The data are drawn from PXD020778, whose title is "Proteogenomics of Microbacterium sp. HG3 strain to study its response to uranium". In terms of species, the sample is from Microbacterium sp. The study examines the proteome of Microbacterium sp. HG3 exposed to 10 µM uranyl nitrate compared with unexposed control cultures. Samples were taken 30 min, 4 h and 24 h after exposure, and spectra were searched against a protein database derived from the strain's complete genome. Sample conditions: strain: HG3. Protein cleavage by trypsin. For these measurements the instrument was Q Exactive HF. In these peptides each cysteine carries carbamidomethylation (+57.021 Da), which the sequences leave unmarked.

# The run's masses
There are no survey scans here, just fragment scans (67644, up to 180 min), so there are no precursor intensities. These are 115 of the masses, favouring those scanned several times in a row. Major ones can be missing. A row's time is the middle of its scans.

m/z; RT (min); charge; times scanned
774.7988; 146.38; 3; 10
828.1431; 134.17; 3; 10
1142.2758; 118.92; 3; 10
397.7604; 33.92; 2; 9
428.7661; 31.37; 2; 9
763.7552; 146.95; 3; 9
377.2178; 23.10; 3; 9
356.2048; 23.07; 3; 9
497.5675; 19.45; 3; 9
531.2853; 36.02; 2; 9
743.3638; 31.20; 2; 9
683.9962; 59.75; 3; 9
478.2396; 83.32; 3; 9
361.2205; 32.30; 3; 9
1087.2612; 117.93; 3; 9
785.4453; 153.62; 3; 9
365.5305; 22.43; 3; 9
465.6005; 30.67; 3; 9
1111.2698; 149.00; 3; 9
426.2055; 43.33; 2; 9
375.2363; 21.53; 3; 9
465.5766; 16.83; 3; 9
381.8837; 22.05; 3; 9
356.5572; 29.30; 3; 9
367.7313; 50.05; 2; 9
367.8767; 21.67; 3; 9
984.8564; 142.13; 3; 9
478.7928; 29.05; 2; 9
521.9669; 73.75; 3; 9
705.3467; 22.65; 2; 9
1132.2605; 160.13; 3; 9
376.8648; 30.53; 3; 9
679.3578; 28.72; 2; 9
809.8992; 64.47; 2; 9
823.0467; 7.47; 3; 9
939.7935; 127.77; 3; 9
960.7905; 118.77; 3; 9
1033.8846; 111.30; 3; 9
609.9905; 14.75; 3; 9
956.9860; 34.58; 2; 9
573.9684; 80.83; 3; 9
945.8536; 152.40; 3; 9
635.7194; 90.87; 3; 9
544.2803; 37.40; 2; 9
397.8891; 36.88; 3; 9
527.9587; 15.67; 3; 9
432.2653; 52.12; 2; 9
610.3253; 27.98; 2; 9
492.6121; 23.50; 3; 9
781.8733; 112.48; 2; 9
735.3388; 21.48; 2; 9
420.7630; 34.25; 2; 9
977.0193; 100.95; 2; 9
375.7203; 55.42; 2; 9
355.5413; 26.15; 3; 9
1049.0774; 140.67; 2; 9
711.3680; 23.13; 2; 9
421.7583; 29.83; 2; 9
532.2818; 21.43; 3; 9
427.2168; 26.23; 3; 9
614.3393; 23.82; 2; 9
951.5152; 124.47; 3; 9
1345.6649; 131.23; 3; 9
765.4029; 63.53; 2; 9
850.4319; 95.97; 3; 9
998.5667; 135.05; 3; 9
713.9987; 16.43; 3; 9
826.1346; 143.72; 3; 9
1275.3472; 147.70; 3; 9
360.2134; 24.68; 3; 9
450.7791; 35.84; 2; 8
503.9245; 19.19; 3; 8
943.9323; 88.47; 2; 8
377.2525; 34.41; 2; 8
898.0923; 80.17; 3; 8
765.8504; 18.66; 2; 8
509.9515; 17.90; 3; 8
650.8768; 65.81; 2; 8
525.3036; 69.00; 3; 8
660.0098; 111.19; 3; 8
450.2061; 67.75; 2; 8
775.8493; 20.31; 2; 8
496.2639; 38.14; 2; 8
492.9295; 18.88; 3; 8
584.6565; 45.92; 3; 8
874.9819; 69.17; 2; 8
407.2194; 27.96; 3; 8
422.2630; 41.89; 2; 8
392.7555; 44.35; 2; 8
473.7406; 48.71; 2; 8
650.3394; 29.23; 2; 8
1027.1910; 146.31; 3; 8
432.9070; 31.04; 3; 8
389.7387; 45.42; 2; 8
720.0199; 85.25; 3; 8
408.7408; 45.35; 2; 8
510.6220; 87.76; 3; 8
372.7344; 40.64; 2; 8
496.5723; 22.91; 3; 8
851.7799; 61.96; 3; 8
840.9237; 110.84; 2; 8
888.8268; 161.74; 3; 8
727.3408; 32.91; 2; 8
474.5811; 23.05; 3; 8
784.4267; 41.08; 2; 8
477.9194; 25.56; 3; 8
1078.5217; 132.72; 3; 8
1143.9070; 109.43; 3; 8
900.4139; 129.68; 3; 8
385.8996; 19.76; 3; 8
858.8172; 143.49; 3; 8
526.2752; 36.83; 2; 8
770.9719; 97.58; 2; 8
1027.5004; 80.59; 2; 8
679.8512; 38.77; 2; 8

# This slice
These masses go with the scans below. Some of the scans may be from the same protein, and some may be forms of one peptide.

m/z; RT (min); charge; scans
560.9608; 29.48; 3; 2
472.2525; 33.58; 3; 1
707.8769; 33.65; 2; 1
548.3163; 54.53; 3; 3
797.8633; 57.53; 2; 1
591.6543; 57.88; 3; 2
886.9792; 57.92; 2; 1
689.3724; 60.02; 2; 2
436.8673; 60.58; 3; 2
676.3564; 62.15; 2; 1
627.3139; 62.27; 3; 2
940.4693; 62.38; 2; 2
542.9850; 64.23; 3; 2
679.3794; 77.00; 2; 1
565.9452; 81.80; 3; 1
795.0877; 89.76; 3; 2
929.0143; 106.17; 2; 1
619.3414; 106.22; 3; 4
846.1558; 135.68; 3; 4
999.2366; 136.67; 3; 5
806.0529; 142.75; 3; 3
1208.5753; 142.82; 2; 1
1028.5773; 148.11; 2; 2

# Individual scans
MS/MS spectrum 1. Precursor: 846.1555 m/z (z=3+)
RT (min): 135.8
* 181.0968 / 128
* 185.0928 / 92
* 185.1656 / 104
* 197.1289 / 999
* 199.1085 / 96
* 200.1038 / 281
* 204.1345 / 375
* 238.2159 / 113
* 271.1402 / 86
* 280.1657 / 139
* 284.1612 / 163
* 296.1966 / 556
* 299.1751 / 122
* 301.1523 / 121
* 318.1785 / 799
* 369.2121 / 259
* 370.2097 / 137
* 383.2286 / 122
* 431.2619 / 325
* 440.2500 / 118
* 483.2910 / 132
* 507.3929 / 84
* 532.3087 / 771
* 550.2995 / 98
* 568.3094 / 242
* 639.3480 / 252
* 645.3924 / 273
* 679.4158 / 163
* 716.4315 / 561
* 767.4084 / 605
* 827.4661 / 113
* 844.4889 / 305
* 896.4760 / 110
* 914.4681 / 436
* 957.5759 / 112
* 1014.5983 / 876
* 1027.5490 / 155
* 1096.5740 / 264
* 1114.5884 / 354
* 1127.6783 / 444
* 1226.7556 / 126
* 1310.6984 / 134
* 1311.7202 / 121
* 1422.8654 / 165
Leading candidate: PTVAAGAAQFLSPVVLGLQALTINGK
Est. probability: 99%
Marked peaks: b2-H2O+ (181.10), int SP (185.09), int PV (197.13), b2+ (199.11), int AQ (200.10), y2+ (204.13), int AAQ (271.14), b3-H2O+ (280.17), int SPV (284.16), int PVV (296.20), y3-NH3+ (301.15), y3+ (318.18), b4+ (369.21), int GLQA (370.21), int SPVV (383.23), y4+ (431.26), b5+ (440.25), y5+ (532.31), b7-H2O+ (550.30), b7+ (568.31), b8+ (639.35), y6+ (645.39), y7+ (716.43), b9+ (767.41), y8-NH3+ (827.47), y8+ (844.49), b10-H2O+ (896.48), b10+ (914.47), y9+ (957.58), y10+ (1014.60), b11+ (1027.55), b12-H2O+ (1096.57), b12+ (1114.59), y11+ (1127.68), y12+ (1226.76), b14+ (1310.70), y14+ (1422.87)

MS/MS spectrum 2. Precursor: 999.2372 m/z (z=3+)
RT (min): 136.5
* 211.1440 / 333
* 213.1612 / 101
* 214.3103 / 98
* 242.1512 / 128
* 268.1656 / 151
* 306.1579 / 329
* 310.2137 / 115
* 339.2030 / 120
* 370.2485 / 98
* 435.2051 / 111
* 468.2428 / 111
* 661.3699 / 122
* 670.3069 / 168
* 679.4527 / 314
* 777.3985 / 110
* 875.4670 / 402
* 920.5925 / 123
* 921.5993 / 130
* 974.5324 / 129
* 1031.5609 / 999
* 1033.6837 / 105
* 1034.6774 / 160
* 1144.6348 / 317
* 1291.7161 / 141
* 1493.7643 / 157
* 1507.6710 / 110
Leading candidate: not identified
Seems to contain ions of: LGAKPLVIQLPIGAESDFIGVVDLIEMR, charge 3, m/z 998.56; its peaks: b3+ (242.15), y2+ (306.16), y3+ (435.21), y5+ (661.37), b7+ (679.45), y7+ (875.47), b9+ (920.59), y8+ (974.53), y9+ (1031.56), b10+ (1033.68), y10+ (1144.63), y11+ (1291.72), y13+ (1493.76)

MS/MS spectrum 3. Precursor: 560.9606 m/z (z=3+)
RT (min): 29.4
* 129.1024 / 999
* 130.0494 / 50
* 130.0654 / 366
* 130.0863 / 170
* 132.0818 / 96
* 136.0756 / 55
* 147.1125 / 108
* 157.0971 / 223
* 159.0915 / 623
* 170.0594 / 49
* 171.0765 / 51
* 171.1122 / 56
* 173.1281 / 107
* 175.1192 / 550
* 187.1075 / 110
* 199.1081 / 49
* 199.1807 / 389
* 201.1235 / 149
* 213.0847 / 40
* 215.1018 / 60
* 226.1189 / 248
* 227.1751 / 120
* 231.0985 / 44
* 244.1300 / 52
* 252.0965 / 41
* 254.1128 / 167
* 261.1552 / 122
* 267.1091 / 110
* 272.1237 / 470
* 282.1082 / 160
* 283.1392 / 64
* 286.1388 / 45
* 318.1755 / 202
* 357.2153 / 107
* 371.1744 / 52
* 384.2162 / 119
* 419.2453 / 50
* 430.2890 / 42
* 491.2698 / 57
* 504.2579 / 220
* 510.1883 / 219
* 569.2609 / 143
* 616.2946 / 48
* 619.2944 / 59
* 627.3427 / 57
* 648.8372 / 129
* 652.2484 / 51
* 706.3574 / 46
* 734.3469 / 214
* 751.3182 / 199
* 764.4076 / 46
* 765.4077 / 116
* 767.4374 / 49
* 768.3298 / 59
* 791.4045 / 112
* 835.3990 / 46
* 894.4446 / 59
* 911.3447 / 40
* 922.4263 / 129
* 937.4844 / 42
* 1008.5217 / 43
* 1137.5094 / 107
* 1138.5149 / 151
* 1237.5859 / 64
Leading candidate: VGDLTVDVDAHEVRR
Est. probability: 99%
From: DNA-binding response regulator MtrA (mtrA, A0A4Y4B8L0, Microbacterium maritypicum)
Marked peaks: a2+ (129.10), b2+ (157.10), y1+ (175.12), a3+ (244.13), b3-H2O+ (254.11), b3+ (272.12), int GDL (286.14), y6++ (384.22), y3+ (430.29), y8++ (491.27), y11++ (648.84), y14++ (791.40)

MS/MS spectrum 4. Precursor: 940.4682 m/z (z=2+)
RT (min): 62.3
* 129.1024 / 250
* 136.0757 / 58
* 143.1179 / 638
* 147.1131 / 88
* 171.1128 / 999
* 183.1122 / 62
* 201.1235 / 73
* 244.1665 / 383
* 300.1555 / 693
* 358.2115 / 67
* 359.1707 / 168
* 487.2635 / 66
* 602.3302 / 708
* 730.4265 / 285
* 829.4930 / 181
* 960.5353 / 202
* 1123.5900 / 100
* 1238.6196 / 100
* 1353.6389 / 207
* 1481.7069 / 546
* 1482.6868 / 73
Leading candidate: GLEVGADDYMVKPFNPK
Est. probability: 99%
From: DNA-binding response regulator MtrA (mtrA, A0A4Y4B8L0, Microbacterium maritypicum)
Marked peaks: y1-H2O+ (129.10), immonium Y (136.08), a2+ (143.12), y1+ (147.11), b2+ (171.11), y2+ (244.17), b3+ (300.16), y3+ (358.21), int PFN (359.17), y4-H2O+ (487.26), y5+ (602.33), y6+ (730.43), y7+ (829.49), y8+ (960.54), y9+ (1123.59), y10+ (1238.62), y11+ (1353.64), y13+ (1481.71)

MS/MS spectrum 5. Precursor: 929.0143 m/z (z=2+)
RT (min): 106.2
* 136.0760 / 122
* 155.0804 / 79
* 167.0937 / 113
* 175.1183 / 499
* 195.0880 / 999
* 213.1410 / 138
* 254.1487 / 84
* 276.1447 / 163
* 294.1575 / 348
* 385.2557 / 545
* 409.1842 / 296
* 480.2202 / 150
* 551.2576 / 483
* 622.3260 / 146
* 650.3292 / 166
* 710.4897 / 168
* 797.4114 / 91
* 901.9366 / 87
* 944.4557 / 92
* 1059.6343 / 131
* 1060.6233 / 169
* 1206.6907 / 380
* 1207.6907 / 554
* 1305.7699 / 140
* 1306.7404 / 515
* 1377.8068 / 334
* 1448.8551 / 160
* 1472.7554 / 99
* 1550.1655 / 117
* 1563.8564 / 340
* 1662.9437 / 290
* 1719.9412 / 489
Leading candidate: HGVDAAVFFSDIVIPLR with an M+1 precursor
Est. probability: 99%
From: Uroporphyrinogen decarboxylase (hemE, A0ACD4B4V2, Microbacterium maritypicum)
Marked peaks: a2+ (167.09), y1+ (175.12), b2+ (195.09), b3-H2O+ (276.14), b3+ (294.16), y3+ (385.26), b4+ (409.18), b5+ (480.22), b6+ (551.26), b7+ (650.33), y6+ (710.49), b9+ (944.46), y9+ (1059.63), y10+ (1206.69), y10+ isotope (1207.69), y11+ (1305.77)

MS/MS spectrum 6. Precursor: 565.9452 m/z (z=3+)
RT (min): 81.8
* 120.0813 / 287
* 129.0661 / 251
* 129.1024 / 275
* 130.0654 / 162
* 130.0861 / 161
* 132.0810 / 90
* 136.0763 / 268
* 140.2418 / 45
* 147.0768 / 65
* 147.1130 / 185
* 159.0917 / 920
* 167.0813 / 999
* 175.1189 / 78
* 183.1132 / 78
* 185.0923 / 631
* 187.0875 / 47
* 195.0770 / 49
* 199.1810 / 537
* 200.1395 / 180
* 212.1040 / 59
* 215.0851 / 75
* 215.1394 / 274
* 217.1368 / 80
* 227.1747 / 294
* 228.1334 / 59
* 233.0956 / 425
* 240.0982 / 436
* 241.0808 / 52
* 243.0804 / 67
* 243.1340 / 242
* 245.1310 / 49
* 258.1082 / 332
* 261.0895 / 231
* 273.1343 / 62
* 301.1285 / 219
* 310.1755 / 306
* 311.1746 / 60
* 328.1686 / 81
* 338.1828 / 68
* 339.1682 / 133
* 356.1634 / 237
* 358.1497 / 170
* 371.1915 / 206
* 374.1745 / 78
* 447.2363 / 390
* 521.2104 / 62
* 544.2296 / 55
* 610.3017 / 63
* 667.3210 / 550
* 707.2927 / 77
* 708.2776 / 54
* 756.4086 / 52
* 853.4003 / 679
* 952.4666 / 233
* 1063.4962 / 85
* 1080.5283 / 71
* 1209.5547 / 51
Leading candidate: EMLLEQVWGYHYK
Est. probability: 99%
From: DNA-binding response regulator MtrA (mtrA, A0A4Y4B8L0, Microbacterium maritypicum)
Marked peaks: y1-H2O+ (129.10), y1-NH3+ (130.09), immonium Y (136.08), y2-NH3++ (147.08), y1+ (147.11), immonium W (159.09), int LL-CO (199.18), int QV-CO (200.14), int LE-CO (215.14), int ML-CO (217.14), int LL (227.17), int QV (228.13), a2+ (233.10), int EQ-H2O (240.10), b2-H2O+ (243.08), int LE (243.13), int ML (245.13), int EQ (258.11), b2+ (261.09), int YH-CO (273.13), int YH (301.13), y2+ (310.18), b3-H2O+ (356.16), int GYH (358.15), int LEQ (371.19), b3+ (374.17), y3+ (447.24), int WGYH (544.23), y4+ (610.30), y5+ (667.32), y6+ (853.40), y7+ (952.47), y8-NH3+ (1063.50), y8+ (1080.53)

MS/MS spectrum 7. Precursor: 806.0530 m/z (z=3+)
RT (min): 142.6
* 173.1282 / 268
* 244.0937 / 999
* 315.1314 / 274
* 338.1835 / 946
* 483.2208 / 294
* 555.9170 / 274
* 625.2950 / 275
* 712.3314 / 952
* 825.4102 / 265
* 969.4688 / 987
Leading candidate: DAGASVVQLFDSWAGSLSTADYR
Est. probability: 90%
From: Uroporphyrinogen decarboxylase (hemE, A0ACD4B4V2, Microbacterium maritypicum)
Marked peaks: b3+ (244.09), b4+ (315.13), y2+ (338.18), b6-H2O+ (483.22), y5+ (625.30), y6+ (712.33), y7+ (825.41), y9+ (969.47)

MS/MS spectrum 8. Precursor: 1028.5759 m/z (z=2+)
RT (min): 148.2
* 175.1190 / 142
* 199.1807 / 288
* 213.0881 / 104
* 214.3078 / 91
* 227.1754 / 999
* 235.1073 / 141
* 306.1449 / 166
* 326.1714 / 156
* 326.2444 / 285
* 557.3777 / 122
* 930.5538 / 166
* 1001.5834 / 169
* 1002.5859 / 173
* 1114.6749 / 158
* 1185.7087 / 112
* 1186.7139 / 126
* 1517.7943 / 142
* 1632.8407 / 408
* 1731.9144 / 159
Leading candidate: ILVVDDDTALAEMIGIVLR
Est. probability: 90%
From: DNA-binding response regulator MtrA (mtrA, A0A4Y4B8L0, Microbacterium maritypicum)
Marked peaks: y1+ (175.12), a2+ (199.18), b2+ (227.18), b3+ (326.24), y5+ (557.38), y8+ (930.55), y9+ (1001.58), y9+ isotope (1002.59), y10+ (1114.67), y11+ (1185.71), y11+ isotope (1186.71)

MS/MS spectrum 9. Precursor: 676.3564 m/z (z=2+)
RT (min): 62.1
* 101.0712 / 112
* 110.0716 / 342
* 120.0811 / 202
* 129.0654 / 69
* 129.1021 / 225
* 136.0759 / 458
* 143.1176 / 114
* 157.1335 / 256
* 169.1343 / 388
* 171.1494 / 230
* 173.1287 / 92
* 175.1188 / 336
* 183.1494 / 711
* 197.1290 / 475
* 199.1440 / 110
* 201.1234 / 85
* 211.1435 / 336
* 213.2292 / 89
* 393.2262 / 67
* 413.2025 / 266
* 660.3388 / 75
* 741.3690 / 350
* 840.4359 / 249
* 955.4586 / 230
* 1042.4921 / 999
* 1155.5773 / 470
Leading candidate: VPLSDVGYQAFR
Est. probability: 99%
Marked peaks: immonium Q (101.07), immonium F (120.08), immonium Y (136.08), a2+ (169.13), int LS-CO (173.13), y1+ (175.12), int PL-CO (183.15), b2+ (197.13), int LS (201.12), int PL (211.14), y3+ (393.23), int PLSD (413.20), y6+ (741.37), y7+ (840.44), y8+ (955.46), y9+ (1042.49), y10+ (1155.58)

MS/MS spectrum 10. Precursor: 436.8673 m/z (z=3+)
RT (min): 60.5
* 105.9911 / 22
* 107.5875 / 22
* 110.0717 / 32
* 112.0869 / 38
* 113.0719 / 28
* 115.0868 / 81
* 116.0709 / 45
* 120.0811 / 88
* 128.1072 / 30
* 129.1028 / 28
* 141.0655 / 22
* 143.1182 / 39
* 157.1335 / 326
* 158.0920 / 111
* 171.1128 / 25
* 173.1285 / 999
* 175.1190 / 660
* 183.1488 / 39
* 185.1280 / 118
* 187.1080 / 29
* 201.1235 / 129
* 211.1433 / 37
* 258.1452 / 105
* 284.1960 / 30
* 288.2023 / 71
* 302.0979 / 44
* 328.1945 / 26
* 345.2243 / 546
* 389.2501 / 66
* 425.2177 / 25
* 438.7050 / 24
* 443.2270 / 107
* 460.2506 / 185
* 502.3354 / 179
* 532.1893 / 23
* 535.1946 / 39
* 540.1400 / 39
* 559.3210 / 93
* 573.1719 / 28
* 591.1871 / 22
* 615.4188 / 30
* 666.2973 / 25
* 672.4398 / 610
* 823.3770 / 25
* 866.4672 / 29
Leading candidate: M(ox)TSPGSSANDAVR
Est. probability: 90%
Marked peaks: immonium R-NH3 (112.09), y1-NH3+ (158.09), y1+ (175.12), y3-NH3+ (328.19), y3+ (345.22), y9++ (438.71), y4-NH3+ (443.23), y4+ (460.25)
Apparently also in the isolation window: SIGLLLTR, charge 2, m/z 436.78; its peaks: b2+ (201.12), b3+ (258.15), y3+ (389.25), y4+ (502.34), y5+ (615.42), y6+ (672.44)

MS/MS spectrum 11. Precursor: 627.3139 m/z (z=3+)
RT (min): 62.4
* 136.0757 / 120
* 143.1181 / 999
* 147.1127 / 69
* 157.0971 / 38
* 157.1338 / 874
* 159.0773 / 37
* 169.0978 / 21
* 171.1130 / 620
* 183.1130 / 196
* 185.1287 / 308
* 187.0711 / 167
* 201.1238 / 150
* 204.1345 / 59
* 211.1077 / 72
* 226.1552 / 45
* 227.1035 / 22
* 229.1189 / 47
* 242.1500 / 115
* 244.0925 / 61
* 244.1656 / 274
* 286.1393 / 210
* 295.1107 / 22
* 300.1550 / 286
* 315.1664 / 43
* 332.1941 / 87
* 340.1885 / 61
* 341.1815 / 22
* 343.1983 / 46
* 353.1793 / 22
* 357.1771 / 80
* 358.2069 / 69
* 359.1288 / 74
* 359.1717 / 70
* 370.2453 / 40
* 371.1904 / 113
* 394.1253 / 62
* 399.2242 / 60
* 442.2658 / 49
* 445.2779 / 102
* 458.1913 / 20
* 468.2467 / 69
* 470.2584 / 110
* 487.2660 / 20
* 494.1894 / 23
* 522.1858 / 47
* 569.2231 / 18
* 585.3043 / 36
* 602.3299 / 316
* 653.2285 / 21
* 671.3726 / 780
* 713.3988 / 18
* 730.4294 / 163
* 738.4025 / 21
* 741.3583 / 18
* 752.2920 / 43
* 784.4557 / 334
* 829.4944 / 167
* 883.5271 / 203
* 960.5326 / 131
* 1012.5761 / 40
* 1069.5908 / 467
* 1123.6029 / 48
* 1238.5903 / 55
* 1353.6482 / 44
The same neutral mass as scan 4, at another charge and at about the same time. Shared peaks include scan 4's y2+, y3+, y5+, y6+, y7+, y8+, y9+ and y11+.
Leading candidate: GLEVGADDYMVKPFNPK
Est. probability: 99%
From: DNA-binding response regulator MtrA (mtrA, A0A4Y4B8L0, Microbacterium maritypicum)
Marked peaks: immonium Y (136.08), a2+ (143.12), y1+ (147.11), b2+ (171.11), y2-H2O+ (226.16), int GAD (244.09), y2+ (244.17), int EVG (286.14), b3+ (300.16), y3-NH3+ (341.18), int EVGA (357.18), y3+ (358.21), int PFN (359.17), int DDY (394.13), b4+ (399.22), y4-H2O+ (487.27), y5-NH3+ (585.30), y5+ (602.33), y6-NH3+ (713.40), y6+ (730.43), y13++ (741.36), y7+ (829.49), y8+ (960.53), y9+ (1123.60), y11+ (1353.65)
Apparently also in the isolation window: AIGEVLPELQGK, charge 2, m/z 627.36; its peaks: b2+ (185.13), y2+ (204.13), b3+ (242.15), y3+ (332.19), b4+ (371.19), y4+ (445.28), b5+ (470.26), y6+ (671.37), y7+ (784.46), y8+ (883.53), y10+ (1069.59)

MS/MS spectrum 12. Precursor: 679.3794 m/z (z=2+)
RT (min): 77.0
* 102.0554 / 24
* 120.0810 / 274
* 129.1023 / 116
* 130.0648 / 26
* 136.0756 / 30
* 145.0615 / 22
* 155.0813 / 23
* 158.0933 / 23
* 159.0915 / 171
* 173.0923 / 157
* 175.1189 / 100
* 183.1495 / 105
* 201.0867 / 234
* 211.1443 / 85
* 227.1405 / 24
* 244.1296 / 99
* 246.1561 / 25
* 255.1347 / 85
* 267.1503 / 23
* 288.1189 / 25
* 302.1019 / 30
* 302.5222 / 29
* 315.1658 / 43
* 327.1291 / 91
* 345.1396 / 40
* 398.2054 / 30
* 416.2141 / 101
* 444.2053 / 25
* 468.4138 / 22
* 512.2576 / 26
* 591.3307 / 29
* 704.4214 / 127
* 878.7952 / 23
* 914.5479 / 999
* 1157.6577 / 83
Leading candidate: AESGVPIIMLTAR
Est. probability: 75%
Alternatives: AESGVPILMLTAR, 25%
From: DNA-binding response regulator MtrA (mtrA, A0A4Y4B8L0, Microbacterium maritypicum)
Marked peaks for the leading candidate: immonium E (102.06), int SG (145.06), y1-NH3+ (158.09), a2+ (173.09), y1+ (175.12), int PI-CO (183.15), b2+ (201.09), int PI (211.14), int SGV (244.13), y2+ (246.16), b3+ (288.12), b4-H2O+ (327.13), b4+ (345.14), a5+ (416.21), b5+ (444.21), y5+ (591.33), y8+ (914.55)

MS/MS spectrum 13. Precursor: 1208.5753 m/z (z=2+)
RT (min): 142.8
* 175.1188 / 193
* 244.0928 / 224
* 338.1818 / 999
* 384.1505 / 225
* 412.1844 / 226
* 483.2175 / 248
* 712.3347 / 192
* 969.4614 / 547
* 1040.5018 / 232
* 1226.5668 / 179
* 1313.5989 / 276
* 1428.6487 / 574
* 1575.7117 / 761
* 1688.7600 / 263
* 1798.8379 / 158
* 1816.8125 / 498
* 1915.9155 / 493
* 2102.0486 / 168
Same neutral mass as scan 7, at another charge and at about the same time. The peaks in common include that scan's b3+, y2+, y6+ and y9+.
Leading candidate: DAGASVVQLFDSWAGSLSTADYR
Est. probability: 99%
From: Uroporphyrinogen decarboxylase (hemE, A0ACD4B4V2, Microbacterium maritypicum)
Marked peaks: y1+ (175.12), b3+ (244.09), y2+ (338.18), b5-H2O+ (384.15), b6-H2O+ (483.22), y6+ (712.33), y9+ (969.46), y10+ (1040.50), y11+ (1226.57), y12+ (1313.60), y13+ (1428.65), y14+ (1575.71), y15+ (1688.76), y16-H2O+ (1798.84), y17+ (1915.92), y19+ (2102.05)

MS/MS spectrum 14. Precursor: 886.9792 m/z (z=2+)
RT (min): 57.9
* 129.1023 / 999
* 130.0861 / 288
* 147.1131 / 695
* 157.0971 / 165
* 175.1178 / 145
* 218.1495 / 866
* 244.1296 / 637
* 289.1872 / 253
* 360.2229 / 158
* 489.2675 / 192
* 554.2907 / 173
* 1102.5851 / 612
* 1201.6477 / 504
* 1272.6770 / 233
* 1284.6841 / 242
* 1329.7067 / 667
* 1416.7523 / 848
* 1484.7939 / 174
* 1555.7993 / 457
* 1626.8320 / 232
Leading candidate: VGSLSGAVQTLRDEAAAK
Est. probability: 98%
Marked peaks: a2+ (129.10), y1-NH3+ (130.09), y1+ (147.11), b2+ (157.10), y2+ (218.15), b3+ (244.13), y3+ (289.19), y4+ (360.22), y5+ (489.27), b7-H2O+ (554.29), y10+ (1102.59), y11+ (1201.65), y12+ (1272.68), b13+ (1284.68), y13+ (1329.71), y14+ (1416.75), b15+ (1484.79), b16+ (1555.80), b17+ (1626.83)

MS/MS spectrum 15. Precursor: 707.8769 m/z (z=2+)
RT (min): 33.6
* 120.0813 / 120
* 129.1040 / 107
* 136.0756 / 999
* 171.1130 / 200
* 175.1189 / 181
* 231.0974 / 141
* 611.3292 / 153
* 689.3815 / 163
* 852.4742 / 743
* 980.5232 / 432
Leading candidate: VAYTQGALEGLHR
Est. probability: 90%
Marked peaks: immonium Y (136.08), b2+ (171.11), y1+ (175.12), y5+ (611.33), y8+ (852.47), y9+ (980.52)

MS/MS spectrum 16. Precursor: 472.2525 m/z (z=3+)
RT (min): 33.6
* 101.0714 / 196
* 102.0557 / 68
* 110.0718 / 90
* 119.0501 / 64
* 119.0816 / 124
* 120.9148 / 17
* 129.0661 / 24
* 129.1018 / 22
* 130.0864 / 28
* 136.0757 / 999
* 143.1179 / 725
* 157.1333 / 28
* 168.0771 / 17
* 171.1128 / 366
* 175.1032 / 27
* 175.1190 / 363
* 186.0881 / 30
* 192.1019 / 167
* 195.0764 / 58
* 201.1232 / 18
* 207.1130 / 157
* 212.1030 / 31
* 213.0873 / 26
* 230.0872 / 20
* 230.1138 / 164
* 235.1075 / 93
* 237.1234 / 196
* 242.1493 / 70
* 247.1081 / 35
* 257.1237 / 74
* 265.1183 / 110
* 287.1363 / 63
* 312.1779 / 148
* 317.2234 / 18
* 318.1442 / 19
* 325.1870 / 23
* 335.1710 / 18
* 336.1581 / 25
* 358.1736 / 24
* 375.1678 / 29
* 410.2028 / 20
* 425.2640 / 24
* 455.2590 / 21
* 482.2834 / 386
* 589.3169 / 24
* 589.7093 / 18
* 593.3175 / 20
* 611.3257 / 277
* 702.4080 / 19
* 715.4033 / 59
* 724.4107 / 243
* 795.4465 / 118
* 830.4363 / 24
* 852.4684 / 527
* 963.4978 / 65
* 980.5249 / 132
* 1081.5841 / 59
The same neutral mass as scan 15, in a different charge state and at about the same time. Shared peaks include scan 15's b2+, y1+, y5+, y8+ and y9+.
Leading candidate: VAYTQGALEGLHR
Est. probability: 99%
Marked peaks: immonium Q (101.07), immonium E (102.06), immonium H (110.07), int GA (129.07), immonium Y (136.08), a2+ (143.12), b2+ (171.11), y1+ (175.12), int QG (186.09), int AY-CO (207.11), int TQ-H2O (212.10), int TQ (230.11), int AY (235.11), int YT-CO (237.12), int GAL (242.15), int YT-H2O (247.11), int QGA (257.12), int YT (265.12), int TQG (287.14), y2+ (312.18), int AYT-H2O (318.14), int AYT (336.16), int TQGA (358.17), y3+ (425.26), y4+ (482.28), y5-H2O+ (593.32), y5+ (611.33), y6+ (724.41), y7+ (795.45), y8+ (852.47), y9-NH3+ (963.50), y9+ (980.52), y10+ (1081.58)

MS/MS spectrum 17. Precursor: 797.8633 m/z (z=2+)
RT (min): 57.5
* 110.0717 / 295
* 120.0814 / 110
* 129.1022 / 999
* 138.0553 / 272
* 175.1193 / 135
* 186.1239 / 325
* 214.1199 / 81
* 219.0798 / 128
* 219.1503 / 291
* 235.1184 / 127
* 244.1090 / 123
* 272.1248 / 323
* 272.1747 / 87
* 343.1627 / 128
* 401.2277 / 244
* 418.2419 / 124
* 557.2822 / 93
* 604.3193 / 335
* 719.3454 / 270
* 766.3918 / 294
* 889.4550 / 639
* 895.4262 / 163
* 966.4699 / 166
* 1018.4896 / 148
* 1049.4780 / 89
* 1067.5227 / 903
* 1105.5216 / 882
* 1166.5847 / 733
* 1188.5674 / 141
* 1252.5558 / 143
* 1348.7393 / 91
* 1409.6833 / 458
Leading candidate: GDVAM(ox)SEGLDWATAR
Est. probability: 99%
Marked peaks: y1+ (175.12), b3+ (272.12), b4+ (343.16), y4+ (418.24), y5+ (604.32), y6+ (719.35), y8+ (889.46), y9+ (1018.49), y10+ (1105.52), y11-CH4SO+ (1188.57), y11+ (1252.56)

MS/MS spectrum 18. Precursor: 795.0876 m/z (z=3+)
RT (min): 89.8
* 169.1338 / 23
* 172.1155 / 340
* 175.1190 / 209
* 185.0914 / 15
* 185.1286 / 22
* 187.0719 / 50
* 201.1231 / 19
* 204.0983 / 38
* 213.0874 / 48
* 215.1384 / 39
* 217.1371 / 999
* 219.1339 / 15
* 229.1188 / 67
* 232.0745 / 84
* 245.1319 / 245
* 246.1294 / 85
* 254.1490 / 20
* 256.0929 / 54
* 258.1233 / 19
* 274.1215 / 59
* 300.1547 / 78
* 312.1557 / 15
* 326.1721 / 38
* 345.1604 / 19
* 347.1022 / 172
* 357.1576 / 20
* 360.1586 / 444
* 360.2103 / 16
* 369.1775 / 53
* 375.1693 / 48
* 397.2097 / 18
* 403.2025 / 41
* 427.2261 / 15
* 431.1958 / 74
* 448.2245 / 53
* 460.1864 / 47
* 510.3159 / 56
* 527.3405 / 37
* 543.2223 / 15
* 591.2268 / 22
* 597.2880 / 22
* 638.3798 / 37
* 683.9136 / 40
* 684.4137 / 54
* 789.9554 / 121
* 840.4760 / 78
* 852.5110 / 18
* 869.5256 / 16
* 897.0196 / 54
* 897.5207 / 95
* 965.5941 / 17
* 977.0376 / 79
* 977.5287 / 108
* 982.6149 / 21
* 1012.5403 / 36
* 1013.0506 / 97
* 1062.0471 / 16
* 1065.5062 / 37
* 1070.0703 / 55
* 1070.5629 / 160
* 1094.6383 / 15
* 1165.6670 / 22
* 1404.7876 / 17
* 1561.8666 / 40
Leading candidate: MLDACLTPDLAAEITLQPVRR
Est. probability: 99%
From: Uroporphyrinogen decarboxylase (hemE, A0ACD4B4V2, Microbacterium maritypicum)
Marked peaks: y1+ (175.12), int PD-CO (185.09), int LA (185.13), int DA (187.07), int LD-CO (201.12), int PD (213.09), int LT (215.14), a2+ (217.14), int LD (229.12), int AC (232.07), b2+ (245.13), int CL-CO (246.13), int CL (274.12), int LDA (300.15), int PDL (326.17), int ACL (345.16), int DAC (347.10), int CLT-H2O (357.16), b3+ (360.16), int CLT (375.17), int PDLA (397.21), a4+ (403.20), b4+ (431.20), int LDAC (460.19), y4-NH3+ (510.32), y4+ (527.34), b5+ (591.23), int PDLAAE (597.29), y5-NH3+ (638.38), y12++ (683.91), y12++ isotope (684.41), y14++ (789.96), y15++ (840.48), y7-NH3+ (852.51), y7+ (869.53), y16++ (897.02), y16++ isotope (897.52), y8-NH3+ (965.59), y17++ (977.04), y8+ (982.61), y19++ (1070.07), y9-NH3+ (1094.64), y10-NH3+ (1165.67), y14-NH3+ (1561.87)

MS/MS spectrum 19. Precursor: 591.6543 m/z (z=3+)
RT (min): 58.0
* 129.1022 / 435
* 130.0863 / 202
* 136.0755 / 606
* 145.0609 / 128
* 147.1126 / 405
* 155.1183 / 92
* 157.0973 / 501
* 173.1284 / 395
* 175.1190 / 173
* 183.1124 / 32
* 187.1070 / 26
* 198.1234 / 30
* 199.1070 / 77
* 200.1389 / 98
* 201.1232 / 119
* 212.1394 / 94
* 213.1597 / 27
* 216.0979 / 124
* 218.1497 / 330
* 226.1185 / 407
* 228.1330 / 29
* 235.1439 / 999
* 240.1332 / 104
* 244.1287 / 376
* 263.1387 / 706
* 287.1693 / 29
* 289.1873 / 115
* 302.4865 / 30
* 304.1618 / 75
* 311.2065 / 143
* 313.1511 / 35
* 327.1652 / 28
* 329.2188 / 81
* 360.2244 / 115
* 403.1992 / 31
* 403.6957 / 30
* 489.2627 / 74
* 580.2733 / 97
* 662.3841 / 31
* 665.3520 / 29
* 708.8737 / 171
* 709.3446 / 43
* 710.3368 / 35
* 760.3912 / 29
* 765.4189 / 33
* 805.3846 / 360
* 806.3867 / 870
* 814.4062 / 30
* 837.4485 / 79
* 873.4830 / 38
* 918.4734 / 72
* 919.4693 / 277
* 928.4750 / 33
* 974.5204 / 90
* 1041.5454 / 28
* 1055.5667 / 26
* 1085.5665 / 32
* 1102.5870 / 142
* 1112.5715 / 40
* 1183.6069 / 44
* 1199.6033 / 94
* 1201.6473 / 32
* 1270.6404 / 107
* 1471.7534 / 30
The same neutral mass as scan 14, at another charge and at about the same time. Shared peaks include scan 14's b3+, y1+, y2+, y3+, y4+, y5+, y10+ and y11+.
Leading candidate: VGSLSGAVQTLRDEAAAK
Est. probability: 99%
Marked peaks: a2+ (129.10), y1-NH3+ (130.09), y1+ (147.11), b2+ (157.10), y2-H2O+ (200.14), y2-NH3+ (201.12), int SGA (216.10), y2+ (218.15), b3-H2O+ (226.12), int GAV (228.13), b3+ (244.13), y3+ (289.19), y4+ (360.22), y5+ (489.26), y13++ (665.35), y14++ (708.87), y7+ (760.39), y15++ (765.42), y17++ (837.45), y8+ (873.48), y9+ (974.52), y10-NH3+ (1085.57), y10+ (1102.59), y11+ (1201.65)

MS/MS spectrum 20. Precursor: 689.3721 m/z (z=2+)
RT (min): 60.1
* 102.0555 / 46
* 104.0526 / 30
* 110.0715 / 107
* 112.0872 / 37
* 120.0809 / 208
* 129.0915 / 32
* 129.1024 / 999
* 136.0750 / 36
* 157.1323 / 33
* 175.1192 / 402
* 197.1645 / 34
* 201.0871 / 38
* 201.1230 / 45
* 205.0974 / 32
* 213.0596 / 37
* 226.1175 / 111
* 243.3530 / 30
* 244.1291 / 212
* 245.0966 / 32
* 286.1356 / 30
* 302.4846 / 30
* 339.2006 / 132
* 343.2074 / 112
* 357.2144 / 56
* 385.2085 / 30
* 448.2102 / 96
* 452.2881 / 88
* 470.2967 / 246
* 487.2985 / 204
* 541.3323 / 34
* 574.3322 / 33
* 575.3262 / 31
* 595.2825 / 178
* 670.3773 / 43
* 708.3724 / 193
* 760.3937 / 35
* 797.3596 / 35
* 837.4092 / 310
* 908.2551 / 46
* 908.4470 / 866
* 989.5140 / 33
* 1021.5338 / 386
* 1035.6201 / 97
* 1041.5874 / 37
Leading candidate: LDKLAEIFGSER
Est. probability: 99%
Marked peaks: immonium E (102.06), immonium R-NH3 (112.09), immonium F (120.08), y1+ (175.12), int AE (201.09), a2+ (201.12), int FG (205.10), int DK (244.13), b3-H2O+ (339.20), b3+ (357.21), y4+ (448.21), b4-H2O+ (452.29), b4+ (470.30), b5+ (541.33), y5+ (595.28), b6+ (670.38), y6+ (708.37), y7+ (837.41), y8+ (908.45), y9+ (1021.53)

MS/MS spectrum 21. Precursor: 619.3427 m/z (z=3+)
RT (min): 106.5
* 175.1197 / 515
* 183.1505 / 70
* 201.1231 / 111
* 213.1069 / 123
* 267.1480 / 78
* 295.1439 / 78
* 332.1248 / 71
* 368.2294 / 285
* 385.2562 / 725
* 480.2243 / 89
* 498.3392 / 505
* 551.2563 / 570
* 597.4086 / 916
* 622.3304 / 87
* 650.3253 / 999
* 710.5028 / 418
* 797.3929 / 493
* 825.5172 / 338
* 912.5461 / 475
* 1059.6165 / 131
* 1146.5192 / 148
Leading candidate: HGVDAAVFFSDIVIPLR
Est. probability: 99%
From: Uroporphyrinogen decarboxylase (hemE, A0ACD4B4V2, Microbacterium maritypicum)
Marked peaks: y1+ (175.12), int FF-CO (267.15), int FF (295.14), y3-NH3+ (368.23), y3+ (385.26), b5+ (480.22), y4+ (498.34), b6+ (551.26), y5+ (597.41), a7+ (622.33), b7+ (650.33), b8+ (797.39), y7+ (825.52), y8+ (912.55), y9+ (1059.62), b11+ (1146.52)

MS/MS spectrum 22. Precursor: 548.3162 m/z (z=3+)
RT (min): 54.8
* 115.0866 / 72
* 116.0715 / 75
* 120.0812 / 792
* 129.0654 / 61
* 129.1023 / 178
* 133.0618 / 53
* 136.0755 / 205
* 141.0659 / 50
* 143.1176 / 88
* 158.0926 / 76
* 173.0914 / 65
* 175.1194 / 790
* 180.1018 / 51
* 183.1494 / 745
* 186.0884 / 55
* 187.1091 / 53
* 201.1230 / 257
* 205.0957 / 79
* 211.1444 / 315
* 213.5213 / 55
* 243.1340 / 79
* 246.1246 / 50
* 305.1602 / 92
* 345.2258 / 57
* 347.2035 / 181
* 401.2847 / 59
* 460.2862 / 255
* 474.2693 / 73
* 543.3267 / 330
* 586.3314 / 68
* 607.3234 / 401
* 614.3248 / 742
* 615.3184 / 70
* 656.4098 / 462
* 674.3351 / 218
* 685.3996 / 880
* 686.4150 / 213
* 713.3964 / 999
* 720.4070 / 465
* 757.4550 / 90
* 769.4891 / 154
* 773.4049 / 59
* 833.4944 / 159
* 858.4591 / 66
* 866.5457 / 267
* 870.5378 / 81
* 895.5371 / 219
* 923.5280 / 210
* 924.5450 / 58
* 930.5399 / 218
Leading candidate: IRAESGVPIIM(ox)LTAR
Est. probability: 75%
Alternatives: IRAESGVPILM(ox)LTAR, 25%
From: DNA-binding response regulator MtrA (mtrA, A0A4Y4B8L0, Microbacterium maritypicum)
Marked peaks for the leading candidate: y1-NH3+ (158.09), y1+ (175.12), y3+ (347.20), y4+ (460.29), y5-CH4SO+ (543.33), a6+ (586.33), y5+ (607.32), b6+ (614.32), y6-CH4SO+ (656.41), a7+ (685.40), b7+ (713.40), y6+ (720.41), y7-CH4SO+ (769.49), y7+ (833.49), y8-CH4SO+ (866.55), a9+ (895.54), b9+ (923.53), y8+ (930.54)

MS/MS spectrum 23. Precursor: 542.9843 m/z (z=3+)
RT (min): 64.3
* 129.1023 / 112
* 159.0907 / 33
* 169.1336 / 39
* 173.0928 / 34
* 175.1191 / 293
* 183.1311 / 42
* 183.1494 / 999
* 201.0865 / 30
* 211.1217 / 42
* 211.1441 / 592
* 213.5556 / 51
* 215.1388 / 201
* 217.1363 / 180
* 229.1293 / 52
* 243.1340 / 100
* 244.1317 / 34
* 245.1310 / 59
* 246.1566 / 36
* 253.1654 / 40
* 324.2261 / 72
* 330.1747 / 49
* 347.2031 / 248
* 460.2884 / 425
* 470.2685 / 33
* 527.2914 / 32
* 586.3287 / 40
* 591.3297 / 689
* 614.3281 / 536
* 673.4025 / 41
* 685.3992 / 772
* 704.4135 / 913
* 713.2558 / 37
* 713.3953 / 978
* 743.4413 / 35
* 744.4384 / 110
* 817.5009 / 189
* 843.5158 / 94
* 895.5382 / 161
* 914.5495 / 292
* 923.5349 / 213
Leading candidate: IRAESGVPIIMLTAR
Est. probability: 75%
Alternatives: IRAESGVPILMLTAR, 25%
From: DNA-binding response regulator MtrA (mtrA, A0A4Y4B8L0, Microbacterium maritypicum)
Marked peaks for the leading candidate: int TA (173.09), y1+ (175.12), int PI-CO (183.15), int AE (201.09), int PI (211.14), int LT (215.14), int IM-CO (217.14), y2-NH3+ (229.13), int SGV (244.13), int IM (245.13), y2+ (246.16), b2-NH3+ (253.17), int PII (324.23), y3-NH3+ (330.17), y3+ (347.20), y4+ (460.29), b4+ (470.27), a6+ (586.33), y5+ (591.33), b6+ (614.33), a7+ (685.40), y6+ (704.41), b7+ (713.40), y7+ (817.50), a9+ (895.54), y8+ (914.55), b9+ (923.53)

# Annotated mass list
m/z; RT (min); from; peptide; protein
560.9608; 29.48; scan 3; VGDLTVDVDAHEVRR; mtrA
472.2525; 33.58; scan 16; VAYTQGALEGLHR; -
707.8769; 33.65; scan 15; VAYTQGALEGLHR; -
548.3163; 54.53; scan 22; IRAESGVPIIM(ox)LTAR (I or L uncertain); mtrA
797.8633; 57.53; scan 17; GDVAM(ox)SEGLDWATAR; -
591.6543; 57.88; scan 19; VGSLSGAVQTLRDEAAAK; -
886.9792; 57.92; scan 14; VGSLSGAVQTLRDEAAAK; -
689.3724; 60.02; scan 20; LDKLAEIFGSER; -
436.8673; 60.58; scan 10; M(ox)TSPGSSANDAVR; -
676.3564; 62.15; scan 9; VPLSDVGYQAFR; -
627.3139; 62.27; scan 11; GLEVGADDYMVKPFNPK; mtrA
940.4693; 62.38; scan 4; GLEVGADDYMVKPFNPK; mtrA
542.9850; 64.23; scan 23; IRAESGVPIIMLTAR (I or L uncertain); mtrA
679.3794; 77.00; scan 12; AESGVPIIMLTAR (I or L uncertain); mtrA
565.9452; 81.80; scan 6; EMLLEQVWGYHYK; mtrA
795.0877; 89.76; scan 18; MLDACLTPDLAAEITLQPVRR; hemE
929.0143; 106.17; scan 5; HGVDAAVFFSDIVIPLR with an M+1 precursor; hemE
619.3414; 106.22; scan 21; HGVDAAVFFSDIVIPLR; hemE
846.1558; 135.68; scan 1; PTVAAGAAQFLSPVVLGLQALTINGK; -
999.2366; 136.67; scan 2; unknown; -
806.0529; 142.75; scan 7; DAGASVVQLFDSWAGSLSTADYR; hemE
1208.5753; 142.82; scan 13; DAGASVVQLFDSWAGSLSTADYR; hemE
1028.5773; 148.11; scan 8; ILVVDDDTALAEMIGIVLR; mtrA

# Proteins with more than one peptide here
- Scans 3, 4, 6, 8, 11, 12, 22 and 23: 6 peptides of DNA-binding response regulator MtrA (mtrA, A0A4Y4B8L0, Microbacterium maritypicum). These scans cover residues 5-23, 68-82, 91-107, 130-144 and 173-185 of its 226 residues.
- Scans 5, 7, 13, 18 and 21: 3 peptides of Uroporphyrinogen decarboxylase (hemE, A0ACD4B4V2, Microbacterium maritypicum). These scans cover residues 44-81 and 196-218 of its 340 residues.